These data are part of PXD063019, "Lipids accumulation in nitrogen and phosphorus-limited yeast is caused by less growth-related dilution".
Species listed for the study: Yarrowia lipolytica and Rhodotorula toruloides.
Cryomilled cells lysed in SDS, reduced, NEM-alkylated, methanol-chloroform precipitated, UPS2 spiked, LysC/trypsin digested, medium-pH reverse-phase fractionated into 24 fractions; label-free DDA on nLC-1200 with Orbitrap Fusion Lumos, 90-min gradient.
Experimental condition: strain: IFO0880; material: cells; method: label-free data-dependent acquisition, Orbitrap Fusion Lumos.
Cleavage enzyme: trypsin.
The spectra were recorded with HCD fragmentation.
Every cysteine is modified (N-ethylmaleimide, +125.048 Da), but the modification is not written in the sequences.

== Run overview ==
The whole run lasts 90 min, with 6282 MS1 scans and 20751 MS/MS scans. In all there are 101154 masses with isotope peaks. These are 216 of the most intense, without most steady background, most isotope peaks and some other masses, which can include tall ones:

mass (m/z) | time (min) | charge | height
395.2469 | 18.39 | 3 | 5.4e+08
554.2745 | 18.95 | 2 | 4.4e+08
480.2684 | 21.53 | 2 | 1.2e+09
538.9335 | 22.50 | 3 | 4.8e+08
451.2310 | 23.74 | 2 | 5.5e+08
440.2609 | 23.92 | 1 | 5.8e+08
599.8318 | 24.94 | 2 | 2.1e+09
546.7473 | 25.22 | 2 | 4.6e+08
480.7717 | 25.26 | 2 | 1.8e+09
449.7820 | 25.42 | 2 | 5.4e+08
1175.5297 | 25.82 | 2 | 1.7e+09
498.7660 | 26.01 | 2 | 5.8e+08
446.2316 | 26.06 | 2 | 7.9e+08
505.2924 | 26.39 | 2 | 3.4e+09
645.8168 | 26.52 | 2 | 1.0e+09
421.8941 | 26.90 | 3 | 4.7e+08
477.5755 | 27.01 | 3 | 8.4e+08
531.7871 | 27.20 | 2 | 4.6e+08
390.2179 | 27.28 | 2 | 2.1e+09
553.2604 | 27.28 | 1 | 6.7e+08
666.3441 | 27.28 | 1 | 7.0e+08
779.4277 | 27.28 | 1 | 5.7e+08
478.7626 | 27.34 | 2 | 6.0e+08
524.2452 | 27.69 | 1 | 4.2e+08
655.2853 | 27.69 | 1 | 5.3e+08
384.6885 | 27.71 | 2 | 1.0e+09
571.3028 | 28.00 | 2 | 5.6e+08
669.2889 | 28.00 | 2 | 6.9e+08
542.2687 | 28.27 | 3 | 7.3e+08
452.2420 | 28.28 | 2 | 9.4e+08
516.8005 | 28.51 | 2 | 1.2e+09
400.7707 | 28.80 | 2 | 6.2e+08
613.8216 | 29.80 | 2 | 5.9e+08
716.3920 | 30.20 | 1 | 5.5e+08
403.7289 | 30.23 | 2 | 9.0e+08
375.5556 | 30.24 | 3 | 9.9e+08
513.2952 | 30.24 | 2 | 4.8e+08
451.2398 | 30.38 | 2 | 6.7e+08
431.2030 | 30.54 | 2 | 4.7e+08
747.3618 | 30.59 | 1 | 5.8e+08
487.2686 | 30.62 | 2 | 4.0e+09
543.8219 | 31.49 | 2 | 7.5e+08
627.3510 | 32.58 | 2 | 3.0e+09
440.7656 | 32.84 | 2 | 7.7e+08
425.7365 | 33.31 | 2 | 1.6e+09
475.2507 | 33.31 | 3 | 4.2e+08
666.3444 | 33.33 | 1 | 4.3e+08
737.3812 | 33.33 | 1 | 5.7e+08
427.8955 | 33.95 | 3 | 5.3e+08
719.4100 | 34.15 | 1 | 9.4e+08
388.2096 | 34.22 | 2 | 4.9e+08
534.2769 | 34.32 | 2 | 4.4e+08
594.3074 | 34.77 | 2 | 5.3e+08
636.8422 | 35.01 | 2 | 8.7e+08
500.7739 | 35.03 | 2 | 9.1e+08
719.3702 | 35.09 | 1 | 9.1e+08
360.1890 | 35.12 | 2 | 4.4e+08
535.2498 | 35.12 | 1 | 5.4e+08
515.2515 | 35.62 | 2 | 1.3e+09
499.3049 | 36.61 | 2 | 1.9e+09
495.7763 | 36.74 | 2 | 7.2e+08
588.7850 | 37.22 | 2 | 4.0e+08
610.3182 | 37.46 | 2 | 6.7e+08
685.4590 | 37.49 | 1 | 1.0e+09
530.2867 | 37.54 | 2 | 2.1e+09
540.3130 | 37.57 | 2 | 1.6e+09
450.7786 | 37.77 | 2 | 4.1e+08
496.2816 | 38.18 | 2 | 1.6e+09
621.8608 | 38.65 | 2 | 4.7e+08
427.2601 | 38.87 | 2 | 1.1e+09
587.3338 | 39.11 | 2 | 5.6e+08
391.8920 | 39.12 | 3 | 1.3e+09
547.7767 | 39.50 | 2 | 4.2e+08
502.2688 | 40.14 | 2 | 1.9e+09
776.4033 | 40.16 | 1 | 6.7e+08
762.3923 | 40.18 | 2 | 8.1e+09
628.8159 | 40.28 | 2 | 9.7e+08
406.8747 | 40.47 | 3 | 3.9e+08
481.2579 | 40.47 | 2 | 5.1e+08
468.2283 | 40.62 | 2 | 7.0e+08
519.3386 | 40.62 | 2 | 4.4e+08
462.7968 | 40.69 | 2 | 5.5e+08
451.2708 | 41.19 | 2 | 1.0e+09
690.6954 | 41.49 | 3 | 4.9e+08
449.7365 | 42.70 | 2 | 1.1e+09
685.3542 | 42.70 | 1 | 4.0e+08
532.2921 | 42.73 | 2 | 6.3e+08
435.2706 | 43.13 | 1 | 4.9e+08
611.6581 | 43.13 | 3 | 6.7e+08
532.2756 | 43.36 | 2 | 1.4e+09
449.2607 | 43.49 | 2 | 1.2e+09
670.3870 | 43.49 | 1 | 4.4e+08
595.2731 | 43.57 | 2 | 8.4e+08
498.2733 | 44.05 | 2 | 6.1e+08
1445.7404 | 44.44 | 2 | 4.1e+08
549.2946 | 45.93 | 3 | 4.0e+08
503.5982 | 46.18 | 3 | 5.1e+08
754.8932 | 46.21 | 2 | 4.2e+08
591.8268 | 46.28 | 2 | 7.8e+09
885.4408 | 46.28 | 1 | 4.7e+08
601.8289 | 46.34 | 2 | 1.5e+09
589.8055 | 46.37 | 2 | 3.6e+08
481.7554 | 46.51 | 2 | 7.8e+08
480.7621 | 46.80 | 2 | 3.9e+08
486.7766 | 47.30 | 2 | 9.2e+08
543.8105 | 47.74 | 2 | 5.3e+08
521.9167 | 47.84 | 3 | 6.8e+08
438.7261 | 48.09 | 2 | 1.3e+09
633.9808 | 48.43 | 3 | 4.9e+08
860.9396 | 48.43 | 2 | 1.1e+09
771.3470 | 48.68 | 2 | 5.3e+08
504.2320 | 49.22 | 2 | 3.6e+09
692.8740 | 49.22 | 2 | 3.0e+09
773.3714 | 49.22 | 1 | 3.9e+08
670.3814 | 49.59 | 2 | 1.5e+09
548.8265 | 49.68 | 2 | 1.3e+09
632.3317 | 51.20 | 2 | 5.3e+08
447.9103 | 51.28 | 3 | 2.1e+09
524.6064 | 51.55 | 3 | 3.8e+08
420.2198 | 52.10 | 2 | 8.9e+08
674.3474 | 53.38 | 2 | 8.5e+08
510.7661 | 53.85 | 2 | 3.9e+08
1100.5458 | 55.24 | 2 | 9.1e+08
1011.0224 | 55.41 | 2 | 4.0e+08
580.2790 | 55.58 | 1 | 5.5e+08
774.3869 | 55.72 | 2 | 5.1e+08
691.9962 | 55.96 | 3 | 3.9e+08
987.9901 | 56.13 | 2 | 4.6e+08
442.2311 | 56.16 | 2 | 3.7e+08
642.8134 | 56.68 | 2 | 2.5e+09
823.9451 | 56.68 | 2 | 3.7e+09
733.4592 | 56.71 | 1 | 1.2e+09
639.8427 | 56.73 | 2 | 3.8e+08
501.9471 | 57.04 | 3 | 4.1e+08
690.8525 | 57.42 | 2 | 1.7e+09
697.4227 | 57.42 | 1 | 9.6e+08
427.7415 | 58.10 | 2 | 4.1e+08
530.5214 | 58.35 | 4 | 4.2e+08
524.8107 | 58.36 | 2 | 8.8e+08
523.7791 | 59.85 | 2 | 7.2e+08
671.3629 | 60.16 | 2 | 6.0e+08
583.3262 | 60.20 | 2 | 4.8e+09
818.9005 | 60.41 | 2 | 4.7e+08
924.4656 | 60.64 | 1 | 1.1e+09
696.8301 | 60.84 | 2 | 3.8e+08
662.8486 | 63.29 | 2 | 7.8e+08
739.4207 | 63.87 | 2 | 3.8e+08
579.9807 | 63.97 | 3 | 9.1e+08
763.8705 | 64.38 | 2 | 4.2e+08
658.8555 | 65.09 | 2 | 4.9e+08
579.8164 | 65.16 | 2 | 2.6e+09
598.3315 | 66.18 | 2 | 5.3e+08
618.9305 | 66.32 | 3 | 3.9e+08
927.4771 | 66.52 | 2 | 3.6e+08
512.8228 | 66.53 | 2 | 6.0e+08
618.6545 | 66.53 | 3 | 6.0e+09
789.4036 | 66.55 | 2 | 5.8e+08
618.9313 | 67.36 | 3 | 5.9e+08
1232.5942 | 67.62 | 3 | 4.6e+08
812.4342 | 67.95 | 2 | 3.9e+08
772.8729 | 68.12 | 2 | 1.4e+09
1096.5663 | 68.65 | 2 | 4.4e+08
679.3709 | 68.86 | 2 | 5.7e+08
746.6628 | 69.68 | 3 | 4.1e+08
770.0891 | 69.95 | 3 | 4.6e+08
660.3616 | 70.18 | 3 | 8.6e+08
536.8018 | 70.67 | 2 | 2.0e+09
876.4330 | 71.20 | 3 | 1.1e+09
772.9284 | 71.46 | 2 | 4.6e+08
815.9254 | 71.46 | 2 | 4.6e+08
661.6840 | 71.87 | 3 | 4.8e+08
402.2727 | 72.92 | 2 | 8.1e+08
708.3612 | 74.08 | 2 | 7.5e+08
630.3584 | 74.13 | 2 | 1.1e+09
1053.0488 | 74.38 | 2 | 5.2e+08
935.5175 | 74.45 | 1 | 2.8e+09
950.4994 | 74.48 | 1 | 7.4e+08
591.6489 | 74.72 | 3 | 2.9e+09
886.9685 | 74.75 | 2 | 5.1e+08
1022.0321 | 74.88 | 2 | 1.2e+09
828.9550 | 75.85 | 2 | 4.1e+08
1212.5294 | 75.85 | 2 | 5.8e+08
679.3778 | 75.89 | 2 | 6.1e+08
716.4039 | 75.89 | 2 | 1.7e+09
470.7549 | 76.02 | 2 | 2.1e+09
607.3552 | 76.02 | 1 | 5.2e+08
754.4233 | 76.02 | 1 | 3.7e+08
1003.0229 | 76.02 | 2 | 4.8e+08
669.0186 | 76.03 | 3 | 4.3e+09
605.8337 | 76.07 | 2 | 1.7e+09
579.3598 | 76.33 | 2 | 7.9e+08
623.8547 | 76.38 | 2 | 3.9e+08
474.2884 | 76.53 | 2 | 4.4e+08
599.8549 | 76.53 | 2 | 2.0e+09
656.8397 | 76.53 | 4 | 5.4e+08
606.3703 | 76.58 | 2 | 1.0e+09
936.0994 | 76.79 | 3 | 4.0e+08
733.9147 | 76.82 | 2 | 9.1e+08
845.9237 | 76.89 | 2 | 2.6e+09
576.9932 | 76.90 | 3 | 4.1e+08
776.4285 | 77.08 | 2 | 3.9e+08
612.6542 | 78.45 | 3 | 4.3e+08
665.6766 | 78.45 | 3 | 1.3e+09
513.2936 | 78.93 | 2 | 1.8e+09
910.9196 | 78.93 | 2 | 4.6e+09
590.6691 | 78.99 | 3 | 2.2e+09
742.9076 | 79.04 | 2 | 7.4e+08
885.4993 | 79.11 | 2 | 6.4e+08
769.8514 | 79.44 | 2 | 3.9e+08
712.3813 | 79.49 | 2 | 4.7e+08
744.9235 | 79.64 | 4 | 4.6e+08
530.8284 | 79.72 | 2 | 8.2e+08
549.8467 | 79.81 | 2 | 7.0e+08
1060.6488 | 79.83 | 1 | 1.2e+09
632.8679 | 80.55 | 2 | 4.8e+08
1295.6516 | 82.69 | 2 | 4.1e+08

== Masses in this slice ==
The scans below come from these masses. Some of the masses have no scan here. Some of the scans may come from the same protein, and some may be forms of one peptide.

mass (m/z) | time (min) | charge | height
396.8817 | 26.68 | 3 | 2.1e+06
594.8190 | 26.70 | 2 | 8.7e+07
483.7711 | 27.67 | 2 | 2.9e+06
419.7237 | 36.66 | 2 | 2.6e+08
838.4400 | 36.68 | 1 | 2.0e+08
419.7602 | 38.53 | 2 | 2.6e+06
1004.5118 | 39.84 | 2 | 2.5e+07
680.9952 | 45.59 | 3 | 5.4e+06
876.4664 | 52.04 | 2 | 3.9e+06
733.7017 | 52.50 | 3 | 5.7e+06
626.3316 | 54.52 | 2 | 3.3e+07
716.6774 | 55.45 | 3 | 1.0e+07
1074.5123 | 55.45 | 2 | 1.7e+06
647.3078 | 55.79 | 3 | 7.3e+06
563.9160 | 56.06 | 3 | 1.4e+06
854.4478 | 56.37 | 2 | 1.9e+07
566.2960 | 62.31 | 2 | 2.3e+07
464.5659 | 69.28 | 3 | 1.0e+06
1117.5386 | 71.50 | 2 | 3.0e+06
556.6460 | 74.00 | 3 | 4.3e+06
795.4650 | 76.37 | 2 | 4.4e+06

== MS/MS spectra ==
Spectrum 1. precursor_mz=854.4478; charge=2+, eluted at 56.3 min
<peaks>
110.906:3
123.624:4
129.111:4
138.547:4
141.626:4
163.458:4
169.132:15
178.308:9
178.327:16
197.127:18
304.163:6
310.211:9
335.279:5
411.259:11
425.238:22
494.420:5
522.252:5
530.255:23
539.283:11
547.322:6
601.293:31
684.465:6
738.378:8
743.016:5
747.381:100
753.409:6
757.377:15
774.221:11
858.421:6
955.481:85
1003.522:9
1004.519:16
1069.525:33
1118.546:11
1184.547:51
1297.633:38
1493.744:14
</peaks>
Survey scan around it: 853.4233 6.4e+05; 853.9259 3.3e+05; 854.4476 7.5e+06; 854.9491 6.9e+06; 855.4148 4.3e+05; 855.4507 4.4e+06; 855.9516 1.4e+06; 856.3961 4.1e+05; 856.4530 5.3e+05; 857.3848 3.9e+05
Fragment matches: {"304.163": "y(2) +ER", "530.255": "y(4) +PE", "601.293": "y(5) +A", "757.377": "y(7) +GV", "858.421": "y(8) +T", "955.481": "y(9) +P", "1069.525": "y(10) +N", "1184.547": "y(11) +D", "1297.633": "y(12) +L", "1493.744": "y(14) +PV", "747.381": "y(14)++", "411.259": "b(4)", "753.409": "b(7) +LDN", "738.378": "y(14)-H2O++", "197.127": "b(2)-H2O", "310.211": "internal PVL", "425.238": "internal PVLD", "539.283": "internal PVLDN", "129.111": "Imm-R"}
Putative IDs:
1. LTPVLDNPTGVAPEER (99%)

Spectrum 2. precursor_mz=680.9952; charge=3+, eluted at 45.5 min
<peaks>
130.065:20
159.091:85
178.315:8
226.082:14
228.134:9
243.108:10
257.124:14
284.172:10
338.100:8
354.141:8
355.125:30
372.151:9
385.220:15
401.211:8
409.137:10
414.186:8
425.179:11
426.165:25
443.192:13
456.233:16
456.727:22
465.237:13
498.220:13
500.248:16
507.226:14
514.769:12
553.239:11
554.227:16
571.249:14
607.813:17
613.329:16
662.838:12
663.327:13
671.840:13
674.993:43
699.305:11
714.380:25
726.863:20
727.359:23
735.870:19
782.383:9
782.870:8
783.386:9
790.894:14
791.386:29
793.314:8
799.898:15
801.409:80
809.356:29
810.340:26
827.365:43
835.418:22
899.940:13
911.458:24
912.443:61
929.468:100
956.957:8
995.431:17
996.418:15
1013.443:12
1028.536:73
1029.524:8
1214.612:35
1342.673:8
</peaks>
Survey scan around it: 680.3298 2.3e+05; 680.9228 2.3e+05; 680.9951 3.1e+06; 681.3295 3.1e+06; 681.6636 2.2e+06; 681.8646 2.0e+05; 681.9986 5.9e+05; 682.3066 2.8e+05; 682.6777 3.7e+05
Fragment matches: {"284.172": "y(2) +HK", "385.220": "y(3) +T", "500.248": "y(4) +D", "613.329": "y(5) +L", "714.380": "y(6) +T", "801.409": "y(7) +S", "401.211": "y(7)++", "929.468": "y(8) +Q", "465.237": "y(8)++", "1028.536": "y(9) +V", "514.769": "y(9)++", "1214.612": "y(10) +W", "607.813": "y(10)++", "1342.673": "y(11) +Q", "671.840": "y(11)++", "735.870": "y(12)++ +Q", "799.898": "y(13)++ +Q", "835.418": "y(14)++ +A", "899.940": "y(15)++ +E", "956.957": "y(16)++ +N", "243.108": "b(2) +QN", "372.151": "b(3) +E", "443.192": "b(4) +A", "571.249": "b(5) +Q", "699.305": "b(6) +Q", "827.365": "b(7) +Q", "1013.443": "b(8) +W", "911.458": "y(8)-H2O", "912.443": "y(8)-NH3", "456.233": "y(8)-H2O++", "456.727": "y(8)-NH3++", "662.838": "y(11)-H2O++", "663.327": "y(11)-NH3++", "726.863": "y(12)-H2O++", "727.359": "y(12)-NH3++", "790.894": "y(13)-H2O++", "791.386": "y(13)-NH3++", "226.082": "b(2)-NH3", "354.141": "b(3)-H2O", "355.125": "b(3)-NH3", "425.179": "b(4)-H2O", "426.165": "b(4)-NH3", "553.239": "b(5)-H2O", "554.227": "b(5)-NH3", "809.356": "b(7)-H2O", "810.340": "b(7)-NH3", "995.431": "b(8)-H2O", "996.418": "b(8)-NH3", "674.993": "p-H2O+++", "228.134": "internal VQ", "257.124": "internal QQ", "159.091": "Imm-W"}
Putative IDs:
1. QNEAQQQWVQSTLDTHK (99%)

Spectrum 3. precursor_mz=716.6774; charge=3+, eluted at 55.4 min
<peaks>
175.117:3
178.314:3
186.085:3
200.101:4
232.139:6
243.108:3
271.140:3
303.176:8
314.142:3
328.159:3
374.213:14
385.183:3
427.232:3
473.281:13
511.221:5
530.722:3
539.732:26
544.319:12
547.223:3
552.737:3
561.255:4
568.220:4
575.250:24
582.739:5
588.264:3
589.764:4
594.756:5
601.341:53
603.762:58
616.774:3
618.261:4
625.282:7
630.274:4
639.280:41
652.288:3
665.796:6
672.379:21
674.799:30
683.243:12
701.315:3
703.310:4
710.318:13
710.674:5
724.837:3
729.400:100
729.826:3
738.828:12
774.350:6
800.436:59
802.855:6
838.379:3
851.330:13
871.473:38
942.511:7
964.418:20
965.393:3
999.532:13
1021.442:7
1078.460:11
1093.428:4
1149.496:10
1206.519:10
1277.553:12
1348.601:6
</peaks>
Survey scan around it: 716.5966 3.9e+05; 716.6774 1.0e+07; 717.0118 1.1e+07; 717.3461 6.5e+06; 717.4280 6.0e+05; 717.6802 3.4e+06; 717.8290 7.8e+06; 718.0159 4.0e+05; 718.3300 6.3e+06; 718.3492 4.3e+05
Fragment matches: {"175.117": "y(1) +R", "232.139": "y(2) +G", "303.176": "y(3) +A", "374.213": "y(4) +A", "473.281": "y(5) +V", "544.319": "y(6) +A", "601.341": "y(7) +G", "672.379": "y(8) +A", "729.400": "y(9) +G", "800.436": "y(10) +A", "871.473": "y(11) +A", "942.511": "y(12) +A", "999.532": "y(13) +G", "568.220": "b(4)", "683.243": "b(5) +D", "851.330": "b(7) +PA", "964.418": "b(8) +L", "1021.442": "b(9) +G", "511.221": "b(9)++", "1078.460": "b(10) +G", "539.732": "b(10)++", "1149.496": "b(11) +A", "575.250": "b(11)++", "1206.519": "b(12) +G", "603.762": "b(12)++", "1277.553": "b(13) +A", "639.280": "b(13)++", "1348.601": "b(14) +A", "674.799": "b(14)++", "710.318": "b(15)++ +A", "738.828": "b(16)++ +G", "774.350": "b(17)++ +A", "802.855": "b(18)++ +G", "838.379": "b(19)++ +A", "530.722": "b(10)-H2O++", "594.756": "b(12)-H2O++", "630.274": "b(13)-H2O++", "665.796": "b(14)-H2O++", "701.315": "b(15)-H2O++", "729.826": "b(16)-H2O++", "710.674": "p-H2O+++", "186.085": "internal GGA", "200.101": "internal AGA", "243.108": "internal GGAG", "271.140": "internal AGAA"}
Putative IDs:
1. DEHWDPALGGAGAAAGAGAVAAGR (99%)

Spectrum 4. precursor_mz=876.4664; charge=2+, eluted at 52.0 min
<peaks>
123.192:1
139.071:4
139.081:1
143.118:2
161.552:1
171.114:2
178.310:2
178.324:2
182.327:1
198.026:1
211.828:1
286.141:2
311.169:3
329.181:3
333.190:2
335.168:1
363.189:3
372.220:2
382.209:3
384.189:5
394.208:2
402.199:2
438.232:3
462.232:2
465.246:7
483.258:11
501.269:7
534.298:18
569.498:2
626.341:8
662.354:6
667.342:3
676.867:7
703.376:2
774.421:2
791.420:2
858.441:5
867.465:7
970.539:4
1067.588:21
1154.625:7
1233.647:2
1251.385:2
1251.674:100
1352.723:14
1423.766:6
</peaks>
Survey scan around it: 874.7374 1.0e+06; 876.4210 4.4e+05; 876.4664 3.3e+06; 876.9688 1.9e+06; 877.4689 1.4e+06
Fragment matches: {"333.190": "y(3) +ASR", "462.232": "y(4) +E", "703.376": "y(7) +AAV", "774.421": "y(8) +A", "970.539": "y(10) +PV", "1067.588": "y(11) +P", "534.298": "y(11)++", "1154.625": "y(12) +S", "1251.674": "y(13) +P", "626.341": "y(13)++", "1352.723": "y(14) +T", "676.867": "y(14)++", "1423.766": "y(15) +A", "791.420": "y(17)++ +GT", "171.114": "b(2) +AV", "329.181": "b(4) +GT", "501.269": "b(6) +AT", "311.169": "b(4)-H2O", "382.209": "b(5)-H2O", "483.258": "b(6)-H2O", "667.342": "b(8)-H2O", "143.118": "a(2)", "867.465": "p-H2O++", "286.141": "internal TPS"}
Putative IDs:
1. AVGTATPSPPVAAAVEASR (99%)

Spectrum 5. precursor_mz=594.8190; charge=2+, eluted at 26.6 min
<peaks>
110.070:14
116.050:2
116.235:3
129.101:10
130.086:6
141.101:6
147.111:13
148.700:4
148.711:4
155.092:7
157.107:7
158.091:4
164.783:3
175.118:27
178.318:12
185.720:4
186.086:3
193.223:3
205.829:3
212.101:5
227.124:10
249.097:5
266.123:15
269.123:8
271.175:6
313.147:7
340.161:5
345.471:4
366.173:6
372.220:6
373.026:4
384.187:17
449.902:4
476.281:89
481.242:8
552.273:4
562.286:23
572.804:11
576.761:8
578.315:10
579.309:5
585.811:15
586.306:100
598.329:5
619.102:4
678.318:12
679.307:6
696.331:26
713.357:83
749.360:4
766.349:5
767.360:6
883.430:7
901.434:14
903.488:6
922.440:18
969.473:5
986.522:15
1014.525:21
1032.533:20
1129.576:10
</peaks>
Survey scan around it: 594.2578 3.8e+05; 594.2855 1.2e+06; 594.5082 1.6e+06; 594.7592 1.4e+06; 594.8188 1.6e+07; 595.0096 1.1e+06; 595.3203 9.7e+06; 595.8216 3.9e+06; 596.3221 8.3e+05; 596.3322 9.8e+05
Fragment matches: {"175.118": "y(1) +R", "476.281": "y(4) +TSL", "903.488": "y(8)", "1032.533": "y(9) +E", "598.329": "b(5)", "713.357": "b(6) +D", "901.434": "b(8) +TS", "1014.525": "b(9) +L", "157.107": "y(1)-H2O", "158.091": "y(1)-NH3", "271.175": "y(2)-NH3", "269.123": "b(2)-NH3", "696.331": "b(6)-NH3", "883.430": "b(8)-H2O", "986.522": "a(9)", "585.811": "p-H2O++", "586.306": "p-NH3++"}
Putative IDs:
1. REQLADTSLR (95%)

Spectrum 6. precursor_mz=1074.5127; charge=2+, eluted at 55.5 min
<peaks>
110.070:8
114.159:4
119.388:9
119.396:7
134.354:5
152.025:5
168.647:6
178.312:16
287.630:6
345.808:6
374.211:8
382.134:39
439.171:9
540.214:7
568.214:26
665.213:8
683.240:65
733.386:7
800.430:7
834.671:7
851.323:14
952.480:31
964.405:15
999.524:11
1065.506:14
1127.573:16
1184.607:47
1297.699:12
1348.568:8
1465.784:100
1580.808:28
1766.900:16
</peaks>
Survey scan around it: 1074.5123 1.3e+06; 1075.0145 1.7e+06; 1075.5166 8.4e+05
Same neutral mass as scan 3, in a different charge state and at about the same time. Shared peaks include scan 3's b(4), b(5), b(7), b(8), y(4), y(10) and y(13).
Fragment matches: {"374.211": "y(4)", "800.430": "y(10)", "999.524": "y(13) +GAA", "1127.573": "y(15) +GA", "1184.607": "y(16) +G", "1297.699": "y(17) +L", "1465.784": "y(19) +PA", "733.386": "y(19)++", "1580.808": "y(20) +D", "1766.900": "y(21) +W", "952.480": "y(22)++ +H", "382.134": "b(3) +DEH", "568.214": "b(4) +W", "683.240": "b(5) +D", "851.323": "b(7) +PA", "964.405": "b(8) +L", "1348.568": "b(14)", "540.214": "a(4)", "1065.506": "p-H2O++", "439.171": "internal HWD", "110.070": "Imm-H"}
Putative IDs:
1. DEHWDPALGGAGAAAGAGAVAAGR (90%)

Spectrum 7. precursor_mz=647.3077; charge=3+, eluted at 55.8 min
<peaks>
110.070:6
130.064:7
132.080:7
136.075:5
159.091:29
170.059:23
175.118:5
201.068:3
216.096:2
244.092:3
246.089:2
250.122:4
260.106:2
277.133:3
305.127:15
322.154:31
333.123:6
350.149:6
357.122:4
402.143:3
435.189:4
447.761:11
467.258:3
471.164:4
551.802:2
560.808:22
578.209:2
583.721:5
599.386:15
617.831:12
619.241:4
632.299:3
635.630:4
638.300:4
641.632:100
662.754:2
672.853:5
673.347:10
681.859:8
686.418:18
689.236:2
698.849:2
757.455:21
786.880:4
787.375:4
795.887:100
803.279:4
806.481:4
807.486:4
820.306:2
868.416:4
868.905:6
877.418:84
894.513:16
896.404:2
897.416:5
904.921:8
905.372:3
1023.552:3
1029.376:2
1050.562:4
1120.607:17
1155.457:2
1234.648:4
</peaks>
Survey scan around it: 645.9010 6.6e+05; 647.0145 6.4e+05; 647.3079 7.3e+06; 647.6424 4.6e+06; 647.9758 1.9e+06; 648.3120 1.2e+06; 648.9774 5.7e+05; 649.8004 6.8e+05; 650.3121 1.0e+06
Fragment matches: {"175.118": "y(1) +R", "599.386": "y(5)", "686.418": "y(6) +S", "757.455": "y(7) +A", "894.513": "y(8) +H", "447.761": "y(8)++", "1023.552": "y(9) +E", "1120.607": "y(10) +P", "560.808": "y(10)++", "1234.648": "y(11) +N", "617.831": "y(11)++", "681.859": "y(12)++ +Q", "795.887": "y(13)++ +C", "877.418": "y(14)++ +Y", "350.149": "b(2) +WY", "578.209": "b(3) +C", "820.306": "b(5) +QN", "551.802": "y(10)-H2O++", "672.853": "y(12)-H2O++", "673.347": "y(12)-NH3++", "786.880": "y(13)-H2O++", "787.375": "y(13)-NH3++", "868.416": "y(14)-H2O++", "868.905": "y(14)-NH3++", "689.236": "b(4)-NH3", "803.279": "b(5)-NH3", "1029.376": "b(7)-NH3", "583.721": "b(8)-NH3++", "619.241": "b(9)-NH3++", "662.754": "b(10)-NH3++", "322.154": "a(2)", "641.632": "p-NH3+++", "357.122": "internal CQ", "471.164": "internal CQN", "110.070": "Imm-H", "136.075": "Imm-Y", "159.091": "Imm-W"}
Putative IDs:
1. WYCQNPEHASPTIIR (99%)

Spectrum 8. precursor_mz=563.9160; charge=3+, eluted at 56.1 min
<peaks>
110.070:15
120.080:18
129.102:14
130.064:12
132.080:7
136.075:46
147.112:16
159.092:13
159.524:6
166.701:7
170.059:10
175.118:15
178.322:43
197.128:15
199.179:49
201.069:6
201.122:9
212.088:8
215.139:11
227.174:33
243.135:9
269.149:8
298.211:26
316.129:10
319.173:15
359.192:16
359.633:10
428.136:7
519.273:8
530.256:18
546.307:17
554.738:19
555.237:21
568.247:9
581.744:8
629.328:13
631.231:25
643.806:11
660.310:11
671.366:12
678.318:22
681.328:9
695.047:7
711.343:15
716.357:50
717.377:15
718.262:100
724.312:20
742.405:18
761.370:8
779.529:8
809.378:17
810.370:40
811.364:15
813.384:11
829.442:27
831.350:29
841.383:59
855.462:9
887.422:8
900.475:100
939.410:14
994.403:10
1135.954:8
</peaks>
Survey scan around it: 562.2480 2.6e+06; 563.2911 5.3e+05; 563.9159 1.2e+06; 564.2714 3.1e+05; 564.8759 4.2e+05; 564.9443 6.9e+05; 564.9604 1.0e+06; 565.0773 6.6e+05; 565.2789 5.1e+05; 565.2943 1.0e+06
Fragment matches: {"175.118": "y(1) +R", "631.231": "y(3) +CC", "718.262": "y(4) +S", "359.633": "y(4)++", "831.350": "y(5) +L", "994.403": "y(6) +Y", "724.312": "y(11)++", "243.135": "b(2) +EL", "530.256": "b(10)++", "678.318": "b(7)-H2O", "841.383": "b(8)-H2O", "215.139": "a(2)", "110.070": "Imm-H", "136.075": "Imm-Y"}
Putative IDs:
1. ELSAHTGYLSCCR (99%)

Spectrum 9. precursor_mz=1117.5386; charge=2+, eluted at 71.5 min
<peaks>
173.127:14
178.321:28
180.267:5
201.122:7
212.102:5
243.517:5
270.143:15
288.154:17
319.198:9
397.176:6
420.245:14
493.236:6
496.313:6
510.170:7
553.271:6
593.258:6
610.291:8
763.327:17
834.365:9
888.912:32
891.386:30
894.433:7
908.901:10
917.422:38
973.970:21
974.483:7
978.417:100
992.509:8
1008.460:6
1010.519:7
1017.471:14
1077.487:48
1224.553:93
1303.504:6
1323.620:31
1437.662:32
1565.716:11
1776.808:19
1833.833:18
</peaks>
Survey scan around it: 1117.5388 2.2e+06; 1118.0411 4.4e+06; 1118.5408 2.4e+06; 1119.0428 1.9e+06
Fragment matches: {"319.198": "y(3) +TAK", "420.245": "y(4) +T", "763.327": "y(6) +CD", "834.365": "y(7) +A", "891.386": "y(8) +G", "978.417": "y(9) +S", "1077.487": "y(10) +V", "1224.553": "y(11) +F", "1323.620": "y(12) +V", "1437.662": "y(13) +N", "1565.716": "y(14) +Q", "1776.808": "y(16) +PN", "888.912": "y(16)++", "1833.833": "y(17) +G", "917.422": "y(17)++", "973.970": "y(18)++ +L", "1017.471": "y(19)++ +S", "201.122": "b(2) +SL", "288.154": "b(3) +S", "1010.519": "b(10)", "908.901": "y(17)-NH3++", "270.143": "b(3)-H2O", "894.433": "b(9)-NH3", "992.509": "b(10)-H2O", "173.127": "a(2)", "212.102": "internal PN", "553.271": "internal PNQNV"}
Putative IDs:
1. SLSLGPNQNVFVSGACDTTAK (99%)

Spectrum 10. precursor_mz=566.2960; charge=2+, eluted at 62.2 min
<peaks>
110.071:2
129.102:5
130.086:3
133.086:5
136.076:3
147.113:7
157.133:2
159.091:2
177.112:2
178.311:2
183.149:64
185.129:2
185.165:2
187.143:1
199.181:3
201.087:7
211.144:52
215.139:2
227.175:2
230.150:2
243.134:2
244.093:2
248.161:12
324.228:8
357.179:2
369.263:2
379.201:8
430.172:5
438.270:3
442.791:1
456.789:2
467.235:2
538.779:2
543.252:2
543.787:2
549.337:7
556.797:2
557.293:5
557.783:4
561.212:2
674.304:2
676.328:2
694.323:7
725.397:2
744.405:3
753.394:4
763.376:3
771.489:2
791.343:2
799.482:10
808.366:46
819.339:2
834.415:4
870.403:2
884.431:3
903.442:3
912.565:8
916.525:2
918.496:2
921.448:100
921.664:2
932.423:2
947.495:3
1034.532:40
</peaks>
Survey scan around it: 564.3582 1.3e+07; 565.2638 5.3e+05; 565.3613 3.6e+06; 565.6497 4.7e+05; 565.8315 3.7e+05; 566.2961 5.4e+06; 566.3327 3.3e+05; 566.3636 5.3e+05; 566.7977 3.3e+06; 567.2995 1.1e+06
Fragment matches: {"147.113": "y(1) +K", "248.161": "y(2) +T", "379.201": "y(3) +M", "694.323": "y(5) +EW", "808.366": "y(6) +N", "921.448": "y(7) +I", "1034.532": "y(8) +L", "211.144": "b(2) +PL", "324.228": "b(3) +I", "438.270": "b(4) +N", "753.394": "b(6) +EW", "884.431": "b(7) +M", "129.102": "y(1)-H2O", "130.086": "y(1)-NH3", "230.150": "y(2)-H2O", "791.343": "y(6)-NH3", "903.442": "y(7)-H2O", "183.149": "a(2)", "725.397": "a(6)", "557.293": "p-H2O++", "557.783": "p-NH3++", "199.181": "internal LI-CO", "227.175": "internal LI", "244.093": "internal NE", "357.179": "internal INE", "430.172": "internal NEW", "543.252": "internal INEW", "561.212": "internal NEWM", "159.091": "Imm-W"}
Putative IDs:
1. PLINEWMTK (99%)

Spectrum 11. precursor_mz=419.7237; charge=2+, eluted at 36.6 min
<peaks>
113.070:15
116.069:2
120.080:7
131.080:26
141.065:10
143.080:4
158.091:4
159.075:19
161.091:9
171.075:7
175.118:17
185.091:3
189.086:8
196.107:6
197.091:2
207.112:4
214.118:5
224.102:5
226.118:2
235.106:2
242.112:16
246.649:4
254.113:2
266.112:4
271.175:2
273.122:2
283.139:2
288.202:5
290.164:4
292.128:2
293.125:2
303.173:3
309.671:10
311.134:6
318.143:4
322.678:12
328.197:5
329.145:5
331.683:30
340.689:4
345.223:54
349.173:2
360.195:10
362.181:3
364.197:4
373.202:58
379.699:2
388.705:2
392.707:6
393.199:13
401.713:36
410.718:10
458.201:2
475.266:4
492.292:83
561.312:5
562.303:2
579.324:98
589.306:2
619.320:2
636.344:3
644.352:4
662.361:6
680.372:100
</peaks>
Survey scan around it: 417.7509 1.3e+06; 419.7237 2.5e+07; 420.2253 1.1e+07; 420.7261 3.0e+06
Fragment matches: {"175.118": "y(1) +R", "288.202": "y(2) +L", "345.223": "y(3) +G", "492.292": "y(4) +F", "246.649": "y(4)++", "579.324": "y(5) +S", "290.164": "y(5)++", "680.372": "y(6) +T", "340.689": "y(6)++", "159.075": "b(2) +GT", "158.091": "y(1)-NH3", "271.175": "y(2)-NH3", "328.197": "y(3)-NH3", "475.266": "y(4)-NH3", "561.312": "y(5)-H2O", "562.303": "y(5)-NH3", "662.361": "y(6)-H2O", "331.683": "y(6)-H2O++", "141.065": "b(2)-H2O", "242.112": "b(3)-H2O", "329.145": "b(4)-H2O", "131.080": "a(2)", "410.718": "p-H2O++", "161.091": "internal TS-CO", "171.075": "internal TS-H2O", "189.086": "internal TS", "207.112": "internal SF-CO", "235.106": "internal SF", "292.128": "internal SFG", "120.080": "Imm-F"}
Putative IDs:
1. GTTSFGLR (95%)

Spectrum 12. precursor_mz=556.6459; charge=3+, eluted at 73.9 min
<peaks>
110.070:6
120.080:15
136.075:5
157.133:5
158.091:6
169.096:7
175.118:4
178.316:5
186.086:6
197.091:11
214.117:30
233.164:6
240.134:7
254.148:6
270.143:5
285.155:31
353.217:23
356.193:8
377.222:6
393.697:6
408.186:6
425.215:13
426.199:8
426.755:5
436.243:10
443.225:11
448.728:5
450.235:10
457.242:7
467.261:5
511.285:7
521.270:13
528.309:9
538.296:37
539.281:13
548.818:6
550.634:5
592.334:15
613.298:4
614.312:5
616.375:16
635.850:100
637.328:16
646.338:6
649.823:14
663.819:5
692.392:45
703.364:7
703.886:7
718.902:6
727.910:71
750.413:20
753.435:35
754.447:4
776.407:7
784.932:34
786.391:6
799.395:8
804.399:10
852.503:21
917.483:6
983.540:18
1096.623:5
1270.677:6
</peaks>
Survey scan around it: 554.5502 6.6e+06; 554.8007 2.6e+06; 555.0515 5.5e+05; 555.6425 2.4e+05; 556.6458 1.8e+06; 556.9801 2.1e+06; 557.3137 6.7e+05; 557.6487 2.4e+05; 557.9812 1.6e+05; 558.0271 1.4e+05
Fragment matches: {"175.118": "y(1) +R", "616.375": "y(5)", "753.435": "y(6) +H", "377.222": "y(6)++", "852.503": "y(7) +V", "426.755": "y(7)++", "983.540": "y(8) +M", "1096.623": "y(9) +L", "548.818": "y(9)++", "592.334": "y(10)++ +S", "1270.677": "y(11) +S", "635.850": "y(11)++", "692.392": "y(12)++ +L", "727.910": "y(13)++ +A", "784.932": "y(14)++ +N", "214.117": "b(2) +VN", "285.155": "b(3) +A", "158.091": "y(1)-NH3", "718.902": "y(13)-H2O++", "776.407": "y(14)-NH3++", "197.091": "b(2)-NH3", "467.261": "b(5)-H2O", "799.395": "b(8)-NH3", "550.634": "p-H2O+++", "186.086": "internal NA", "110.070": "Imm-H"}
Putative IDs:
1. VNALSSLMVHSLIQR (99%)

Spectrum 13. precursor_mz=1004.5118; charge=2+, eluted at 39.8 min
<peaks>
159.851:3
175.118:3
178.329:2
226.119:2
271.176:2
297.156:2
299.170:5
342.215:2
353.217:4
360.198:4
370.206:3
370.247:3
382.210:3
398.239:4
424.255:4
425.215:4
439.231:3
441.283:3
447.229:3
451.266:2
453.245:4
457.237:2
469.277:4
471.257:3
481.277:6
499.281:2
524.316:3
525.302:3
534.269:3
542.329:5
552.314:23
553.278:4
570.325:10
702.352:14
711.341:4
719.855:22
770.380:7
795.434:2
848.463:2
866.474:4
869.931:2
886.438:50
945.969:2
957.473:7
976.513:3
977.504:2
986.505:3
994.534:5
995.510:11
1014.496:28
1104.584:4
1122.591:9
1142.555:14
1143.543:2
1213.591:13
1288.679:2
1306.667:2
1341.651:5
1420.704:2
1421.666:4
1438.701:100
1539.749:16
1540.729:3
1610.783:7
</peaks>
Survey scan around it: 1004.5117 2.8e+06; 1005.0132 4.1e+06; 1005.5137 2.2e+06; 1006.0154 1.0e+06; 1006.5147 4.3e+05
Fragment matches: {"175.118": "y(1) +R", "360.198": "y(3) +GQ", "447.229": "y(4) +S", "702.352": "y(7) +PAS", "886.438": "y(9) +PS", "957.473": "y(10) +A", "1014.496": "y(11) +G", "1142.555": "y(12) +Q", "1213.591": "y(13) +A", "1341.651": "y(14) +Q", "1438.701": "y(15) +P", "719.855": "y(15)++", "1539.749": "y(16) +T", "770.380": "y(16)++", "1610.783": "y(17) +A", "869.931": "y(19)++ +GA", "398.239": "b(5)", "469.277": "b(6) +A", "570.325": "b(7) +T", "795.434": "b(9) +PQ", "866.474": "b(10) +A", "994.534": "b(11) +Q", "1122.591": "b(13) +GA", "1306.667": "b(15) +PS", "1420.704": "y(15)-H2O", "1421.666": "y(15)-NH3", "711.341": "y(15)-NH3++", "945.969": "y(21)-H2O++", "451.266": "b(6)-H2O", "552.314": "b(7)-H2O", "848.463": "b(10)-H2O", "976.513": "b(11)-H2O", "977.504": "b(11)-NH3", "1104.584": "b(13)-H2O", "370.247": "a(5)", "441.283": "a(6)", "542.329": "a(7)", "995.510": "p-H2O++", "226.119": "internal PQ", "297.156": "internal PQA", "299.170": "internal GLGA", "425.215": "internal PQAQ"}
Putative IDs:
1. VGLGAATPQAQGAPSPASSGQR (99%)

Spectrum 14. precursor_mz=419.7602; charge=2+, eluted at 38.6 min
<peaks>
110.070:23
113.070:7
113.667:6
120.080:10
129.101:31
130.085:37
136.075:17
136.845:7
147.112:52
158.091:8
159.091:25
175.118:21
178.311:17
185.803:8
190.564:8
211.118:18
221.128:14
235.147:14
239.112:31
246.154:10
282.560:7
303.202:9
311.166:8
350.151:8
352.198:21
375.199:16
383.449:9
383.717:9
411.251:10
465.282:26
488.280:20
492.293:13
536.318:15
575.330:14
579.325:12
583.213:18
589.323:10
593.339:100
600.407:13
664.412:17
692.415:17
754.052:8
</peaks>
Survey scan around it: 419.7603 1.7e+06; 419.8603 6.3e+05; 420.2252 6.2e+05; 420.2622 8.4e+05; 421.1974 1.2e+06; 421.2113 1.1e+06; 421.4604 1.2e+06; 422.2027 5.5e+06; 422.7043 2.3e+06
Fragment matches: none made
Putative IDs: no peptide assigned

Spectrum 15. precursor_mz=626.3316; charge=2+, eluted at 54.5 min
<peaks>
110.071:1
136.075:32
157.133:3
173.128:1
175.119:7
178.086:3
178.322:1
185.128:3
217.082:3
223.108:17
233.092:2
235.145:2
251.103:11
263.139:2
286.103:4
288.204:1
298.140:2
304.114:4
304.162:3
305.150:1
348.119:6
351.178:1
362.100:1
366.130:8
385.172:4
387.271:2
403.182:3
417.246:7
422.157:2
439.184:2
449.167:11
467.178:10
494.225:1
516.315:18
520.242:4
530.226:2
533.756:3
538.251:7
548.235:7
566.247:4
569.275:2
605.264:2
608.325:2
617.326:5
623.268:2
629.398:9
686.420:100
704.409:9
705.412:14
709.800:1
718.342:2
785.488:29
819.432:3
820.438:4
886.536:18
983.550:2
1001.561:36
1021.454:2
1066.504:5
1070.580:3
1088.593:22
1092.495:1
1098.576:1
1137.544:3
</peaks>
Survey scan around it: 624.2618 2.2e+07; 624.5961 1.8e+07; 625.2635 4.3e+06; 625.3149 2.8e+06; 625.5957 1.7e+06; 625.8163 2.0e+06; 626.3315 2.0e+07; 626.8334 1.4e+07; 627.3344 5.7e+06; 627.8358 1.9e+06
Fragment matches: {"175.119": "y(1) +R", "304.162": "y(2) +E", "417.246": "y(3) +I", "516.315": "y(4) +V", "629.398": "y(5) +I", "686.420": "y(6) +G", "785.488": "y(7) +V", "886.536": "y(8) +T", "1001.561": "y(9) +D", "1088.593": "y(10) +S", "251.103": "b(2) +YS", "366.130": "b(3) +D", "467.178": "b(4) +T", "566.247": "b(5) +V", "623.268": "b(6) +G", "983.550": "y(9)-H2O", "1070.580": "y(10)-H2O", "233.092": "b(2)-H2O", "348.119": "b(3)-H2O", "449.167": "b(4)-H2O", "548.235": "b(5)-H2O", "718.342": "b(7)-H2O", "223.108": "a(2)", "439.184": "a(4)", "538.251": "a(5)", "617.326": "p-H2O++", "217.082": "internal DT", "286.103": "internal SDT-H2O", "304.114": "internal SDT", "403.182": "internal SDTV", "136.075": "Imm-Y"}
Putative IDs:
1. YSDTVGIVIER (99%)

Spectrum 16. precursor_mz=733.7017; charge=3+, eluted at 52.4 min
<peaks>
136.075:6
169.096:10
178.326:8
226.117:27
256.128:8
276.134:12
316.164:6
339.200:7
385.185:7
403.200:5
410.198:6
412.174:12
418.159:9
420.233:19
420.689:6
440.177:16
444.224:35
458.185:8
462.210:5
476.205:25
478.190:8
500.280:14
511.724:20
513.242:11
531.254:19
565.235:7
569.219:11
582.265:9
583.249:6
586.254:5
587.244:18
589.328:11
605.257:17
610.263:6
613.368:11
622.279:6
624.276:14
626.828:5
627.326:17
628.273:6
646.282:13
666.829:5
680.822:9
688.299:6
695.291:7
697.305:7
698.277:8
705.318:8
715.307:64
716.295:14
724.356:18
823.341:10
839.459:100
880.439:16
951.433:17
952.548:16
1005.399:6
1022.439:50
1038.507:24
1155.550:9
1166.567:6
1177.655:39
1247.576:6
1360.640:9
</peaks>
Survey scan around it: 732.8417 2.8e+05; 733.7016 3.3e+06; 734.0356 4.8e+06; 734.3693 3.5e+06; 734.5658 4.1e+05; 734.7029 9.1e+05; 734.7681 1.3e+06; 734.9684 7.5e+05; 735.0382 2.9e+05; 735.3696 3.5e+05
Fragment matches: {"500.280": "y(4)", "613.368": "y(5) +I", "839.459": "y(7) +PE", "420.233": "y(7)++", "952.548": "y(8) +L", "1177.655": "y(10) +PQ", "589.328": "y(10)++", "695.291": "b(5)", "823.341": "b(6) +Q", "412.174": "b(6)++", "476.205": "b(7)++ +Q", "1022.439": "b(8) +A", "511.724": "b(8)++", "624.276": "b(10)++ +PQ", "1360.640": "b(11) +L", "680.822": "b(11)++", "1005.399": "b(8)-NH3", "410.198": "a(3)", "169.096": "internal AP", "226.117": "internal PQ", "339.200": "internal PQL", "136.075": "Imm-Y"}
Putative IDs:
1. HHYEQQQAPQLPEIPVER (90%)

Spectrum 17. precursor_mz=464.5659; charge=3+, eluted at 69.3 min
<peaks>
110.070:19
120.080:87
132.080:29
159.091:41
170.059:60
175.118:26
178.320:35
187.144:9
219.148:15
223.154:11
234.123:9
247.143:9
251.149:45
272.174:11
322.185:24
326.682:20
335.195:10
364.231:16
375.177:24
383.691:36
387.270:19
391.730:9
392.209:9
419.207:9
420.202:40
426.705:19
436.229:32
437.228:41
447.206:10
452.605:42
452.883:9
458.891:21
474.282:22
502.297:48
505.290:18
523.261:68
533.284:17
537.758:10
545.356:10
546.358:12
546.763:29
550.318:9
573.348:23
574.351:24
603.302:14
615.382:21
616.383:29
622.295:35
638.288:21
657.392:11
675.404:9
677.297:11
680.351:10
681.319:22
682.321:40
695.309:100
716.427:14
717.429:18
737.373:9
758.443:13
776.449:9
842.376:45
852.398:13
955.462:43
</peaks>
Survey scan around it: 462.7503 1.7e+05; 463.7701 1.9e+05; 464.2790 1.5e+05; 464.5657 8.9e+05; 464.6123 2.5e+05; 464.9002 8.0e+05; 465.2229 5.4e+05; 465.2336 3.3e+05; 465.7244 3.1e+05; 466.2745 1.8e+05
Fragment matches: {"175.118": "y(1) +R", "322.185": "y(2) +F", "436.229": "y(3) +N", "523.261": "y(4) +S", "638.288": "y(5) +D", "695.309": "y(6) +G", "842.376": "y(7) +F", "955.462": "y(8) +L", "546.763": "y(9)++ +H", "603.302": "y(10)++ +I", "437.228": "b(3) +WIH", "550.318": "b(4) +L", "677.297": "y(6)-H2O", "537.758": "y(9)-H2O++", "272.174": "a(2)", "458.891": "p-NH3+++", "223.154": "internal IH-CO", "251.149": "internal IH", "364.231": "internal IHL", "110.070": "Imm-H", "120.080": "Imm-F", "159.091": "Imm-W"}
Putative IDs:
1. WIHLFGDSNFR (99%)
Probably mixed in: RLFGVTTLDIVR (3+, m/z 463.94): y(3) 387.270, b(4) 474.282, y(4) 502.297, b(5) 573.348, y(5) 615.382, y(6) 716.427

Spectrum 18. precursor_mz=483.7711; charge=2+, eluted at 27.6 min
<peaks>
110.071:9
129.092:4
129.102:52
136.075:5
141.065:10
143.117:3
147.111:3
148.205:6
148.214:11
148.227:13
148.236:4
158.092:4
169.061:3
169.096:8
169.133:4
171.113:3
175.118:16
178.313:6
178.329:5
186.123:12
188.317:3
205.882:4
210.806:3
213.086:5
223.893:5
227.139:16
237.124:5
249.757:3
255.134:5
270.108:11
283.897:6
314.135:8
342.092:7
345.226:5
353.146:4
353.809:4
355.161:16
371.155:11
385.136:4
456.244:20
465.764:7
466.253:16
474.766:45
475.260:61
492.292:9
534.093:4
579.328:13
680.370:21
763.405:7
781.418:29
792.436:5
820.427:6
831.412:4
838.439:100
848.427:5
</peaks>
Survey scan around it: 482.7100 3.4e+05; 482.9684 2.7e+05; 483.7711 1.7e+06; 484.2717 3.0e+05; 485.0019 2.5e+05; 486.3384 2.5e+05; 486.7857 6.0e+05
Against scan 11, this peptide measures about 128.09 Da heavier. The peaks in common include scan 11's y(1), y(3), y(4), y(5) and y(6).
Fragment matches: {"175.118": "y(1) +R", "345.226": "y(3) +GL", "492.292": "y(4) +F", "579.328": "y(5) +S", "680.370": "y(6) +T", "781.418": "y(7) +T", "838.439": "y(8) +G", "186.123": "b(2) +KG", "158.092": "y(1)-NH3", "763.405": "y(7)-H2O", "820.427": "y(8)-H2O", "169.096": "b(2)-NH3", "474.766": "p-H2O++", "143.117": "internal GL-CO", "171.113": "internal GL"}
Putative IDs:
1. KGTTSFGLR (99%)

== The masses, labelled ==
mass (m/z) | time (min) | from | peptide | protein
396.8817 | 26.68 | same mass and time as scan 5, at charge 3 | REQLADTSLR | Heterotrimeric G-protein beta subunit (G-beta, Gpb) (A0A2T0AB34)
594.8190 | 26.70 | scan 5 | REQLADTSLR | Heterotrimeric G-protein beta subunit (G-beta, Gpb) (A0A2T0AB34)
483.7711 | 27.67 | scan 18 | KGTTSFGLR | Ribosomal protein L37 (A0A0K3C732)
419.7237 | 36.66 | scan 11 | GTTSFGLR | Ribosomal protein L37 (A0A0K3C732)
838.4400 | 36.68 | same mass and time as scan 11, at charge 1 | GTTSFGLR | Ribosomal protein L37 (A0A0K3C732)
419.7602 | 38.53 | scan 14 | unlabelled | -
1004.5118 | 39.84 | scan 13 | VGLGAATPQAQGAPSPASSGQR | BY PROTMAP: gi|472585211|gb|EMS22777.1| C6 transcription factor [Rhodosporidium toruloides NP11] gi|647400022|emb|CDR45106.1| RHTO0S10e05072g1_1 [Rhodosporidium toruloides] (A0A0K3CFR6)
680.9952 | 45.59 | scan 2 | QNEAQQQWVQSTLDTHK | Uncharacterized protein (A0A2S9ZYJ2)
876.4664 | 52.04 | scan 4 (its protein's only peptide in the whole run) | AVGTATPSPPVAAAVEASR | BY PROTMAP: gi|647401781|emb|CDR48136.1| RHTO0S16e02036g1_1 [Rhodosporidium toruloides] (A0A0K3C8L9) (rests on one peptide)
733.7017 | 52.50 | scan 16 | HHYEQQQAPQLPEIPVER | Uncharacterized protein (A0A0K3CAR1)
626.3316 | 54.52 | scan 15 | YSDTVGIVIER | 3-hydroxyanthranilate 3,4-dioxygenase (A0A0K3C6S6)
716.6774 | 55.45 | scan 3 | DEHWDPALGGAGAAAGAGAVAAGR | Uncharacterized protein (A0A0K3CAR1)
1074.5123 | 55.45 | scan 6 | DEHWDPALGGAGAAAGAGAVAAGR | Uncharacterized protein (A0A0K3CAR1)
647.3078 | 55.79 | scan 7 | WYCQNPEHASPTIIR | 3-hydroxyanthranilate 3,4-dioxygenase (A0A0K3C6S6)
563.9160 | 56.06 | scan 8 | ELSAHTGYLSCCR | Heterotrimeric G-protein beta subunit (G-beta, Gpb) (A0A2T0AB34)
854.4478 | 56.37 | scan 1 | LTPVLDNPTGVAPEER | BY PROTMAP: gi|472585211|gb|EMS22777.1| C6 transcription factor [Rhodosporidium toruloides NP11] gi|647400022|emb|CDR45106.1| RHTO0S10e05072g1_1 [Rhodosporidium toruloides] (A0A0K3CFR6)
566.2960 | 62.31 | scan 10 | PLINEWMTK | 3-hydroxyanthranilate 3,4-dioxygenase (A0A0K3C6S6)
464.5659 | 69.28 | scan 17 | WIHLFGDSNFR | Uncharacterized protein (A0A2S9ZYJ2)
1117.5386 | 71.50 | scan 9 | SLSLGPNQNVFVSGACDTTAK | Heterotrimeric G-protein beta subunit (G-beta, Gpb) (A0A2T0AB34)
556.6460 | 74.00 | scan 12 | VNALSSLMVHSLIQR | BY PROTMAP: gi|472585211|gb|EMS22777.1| C6 transcription factor [Rhodosporidium toruloides NP11] gi|647400022|emb|CDR45106.1| RHTO0S10e05072g1_1 [Rhodosporidium toruloides] (A0A0K3CFR6)
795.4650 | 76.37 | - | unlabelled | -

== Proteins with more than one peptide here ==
- Scans 1, 12 and 13: 3 peptides of BY PROTMAP: gi|472585211|gb|EMS22777.1| C6 transcription factor [Rhodosporidium toruloides NP11] gi|647400022|emb|CDR45106.1| RHTO0S10e05072g1_1 [Rhodosporidium toruloides] (FGENESH: predicted gene_6.195, A0A0K3CFR6). These scans cover residues 364-378, 392-407 and 712-733 of its 994 residues.
- Scans 2 and 17: 2 peptides of Uncharacterized protein (AAT19DRAFT_10948, A0A2S9ZYJ2). These scans cover residues 284-294 and 458-474 of its 525 residues.
- Scans 3, 6 and 16: 2 peptides of Uncharacterized protein (FGENESH: predicted gene_2.660, A0A0K3CAR1). These scans cover residues 219-242 and 366-383 of its 575 residues.
- Scans 5, 8 and 9: 3 peptides of Heterotrimeric G-protein beta subunit (G-beta, Gpb) (AAT19DRAFT_14242, A0A2T0AB34). These scans cover residues 29-38, 147-159 and 198-218 of its 372 residues.
- Scans 7, 10 and 15: 3 peptides of 3-hydroxyanthranilate 3,4-dioxygenase (FGENESH: predicted gene_1.208, A0A0K3C6S6). These scans cover residues 118-128, 140-154 and 169-177 of its 193 residues.
- Scans 11 and 18: 2 peptides of Ribosomal protein L37 (FGENESH: predicted gene_1.338, A0A0K3C732). These scans cover residues 7-15 of its 95 residues.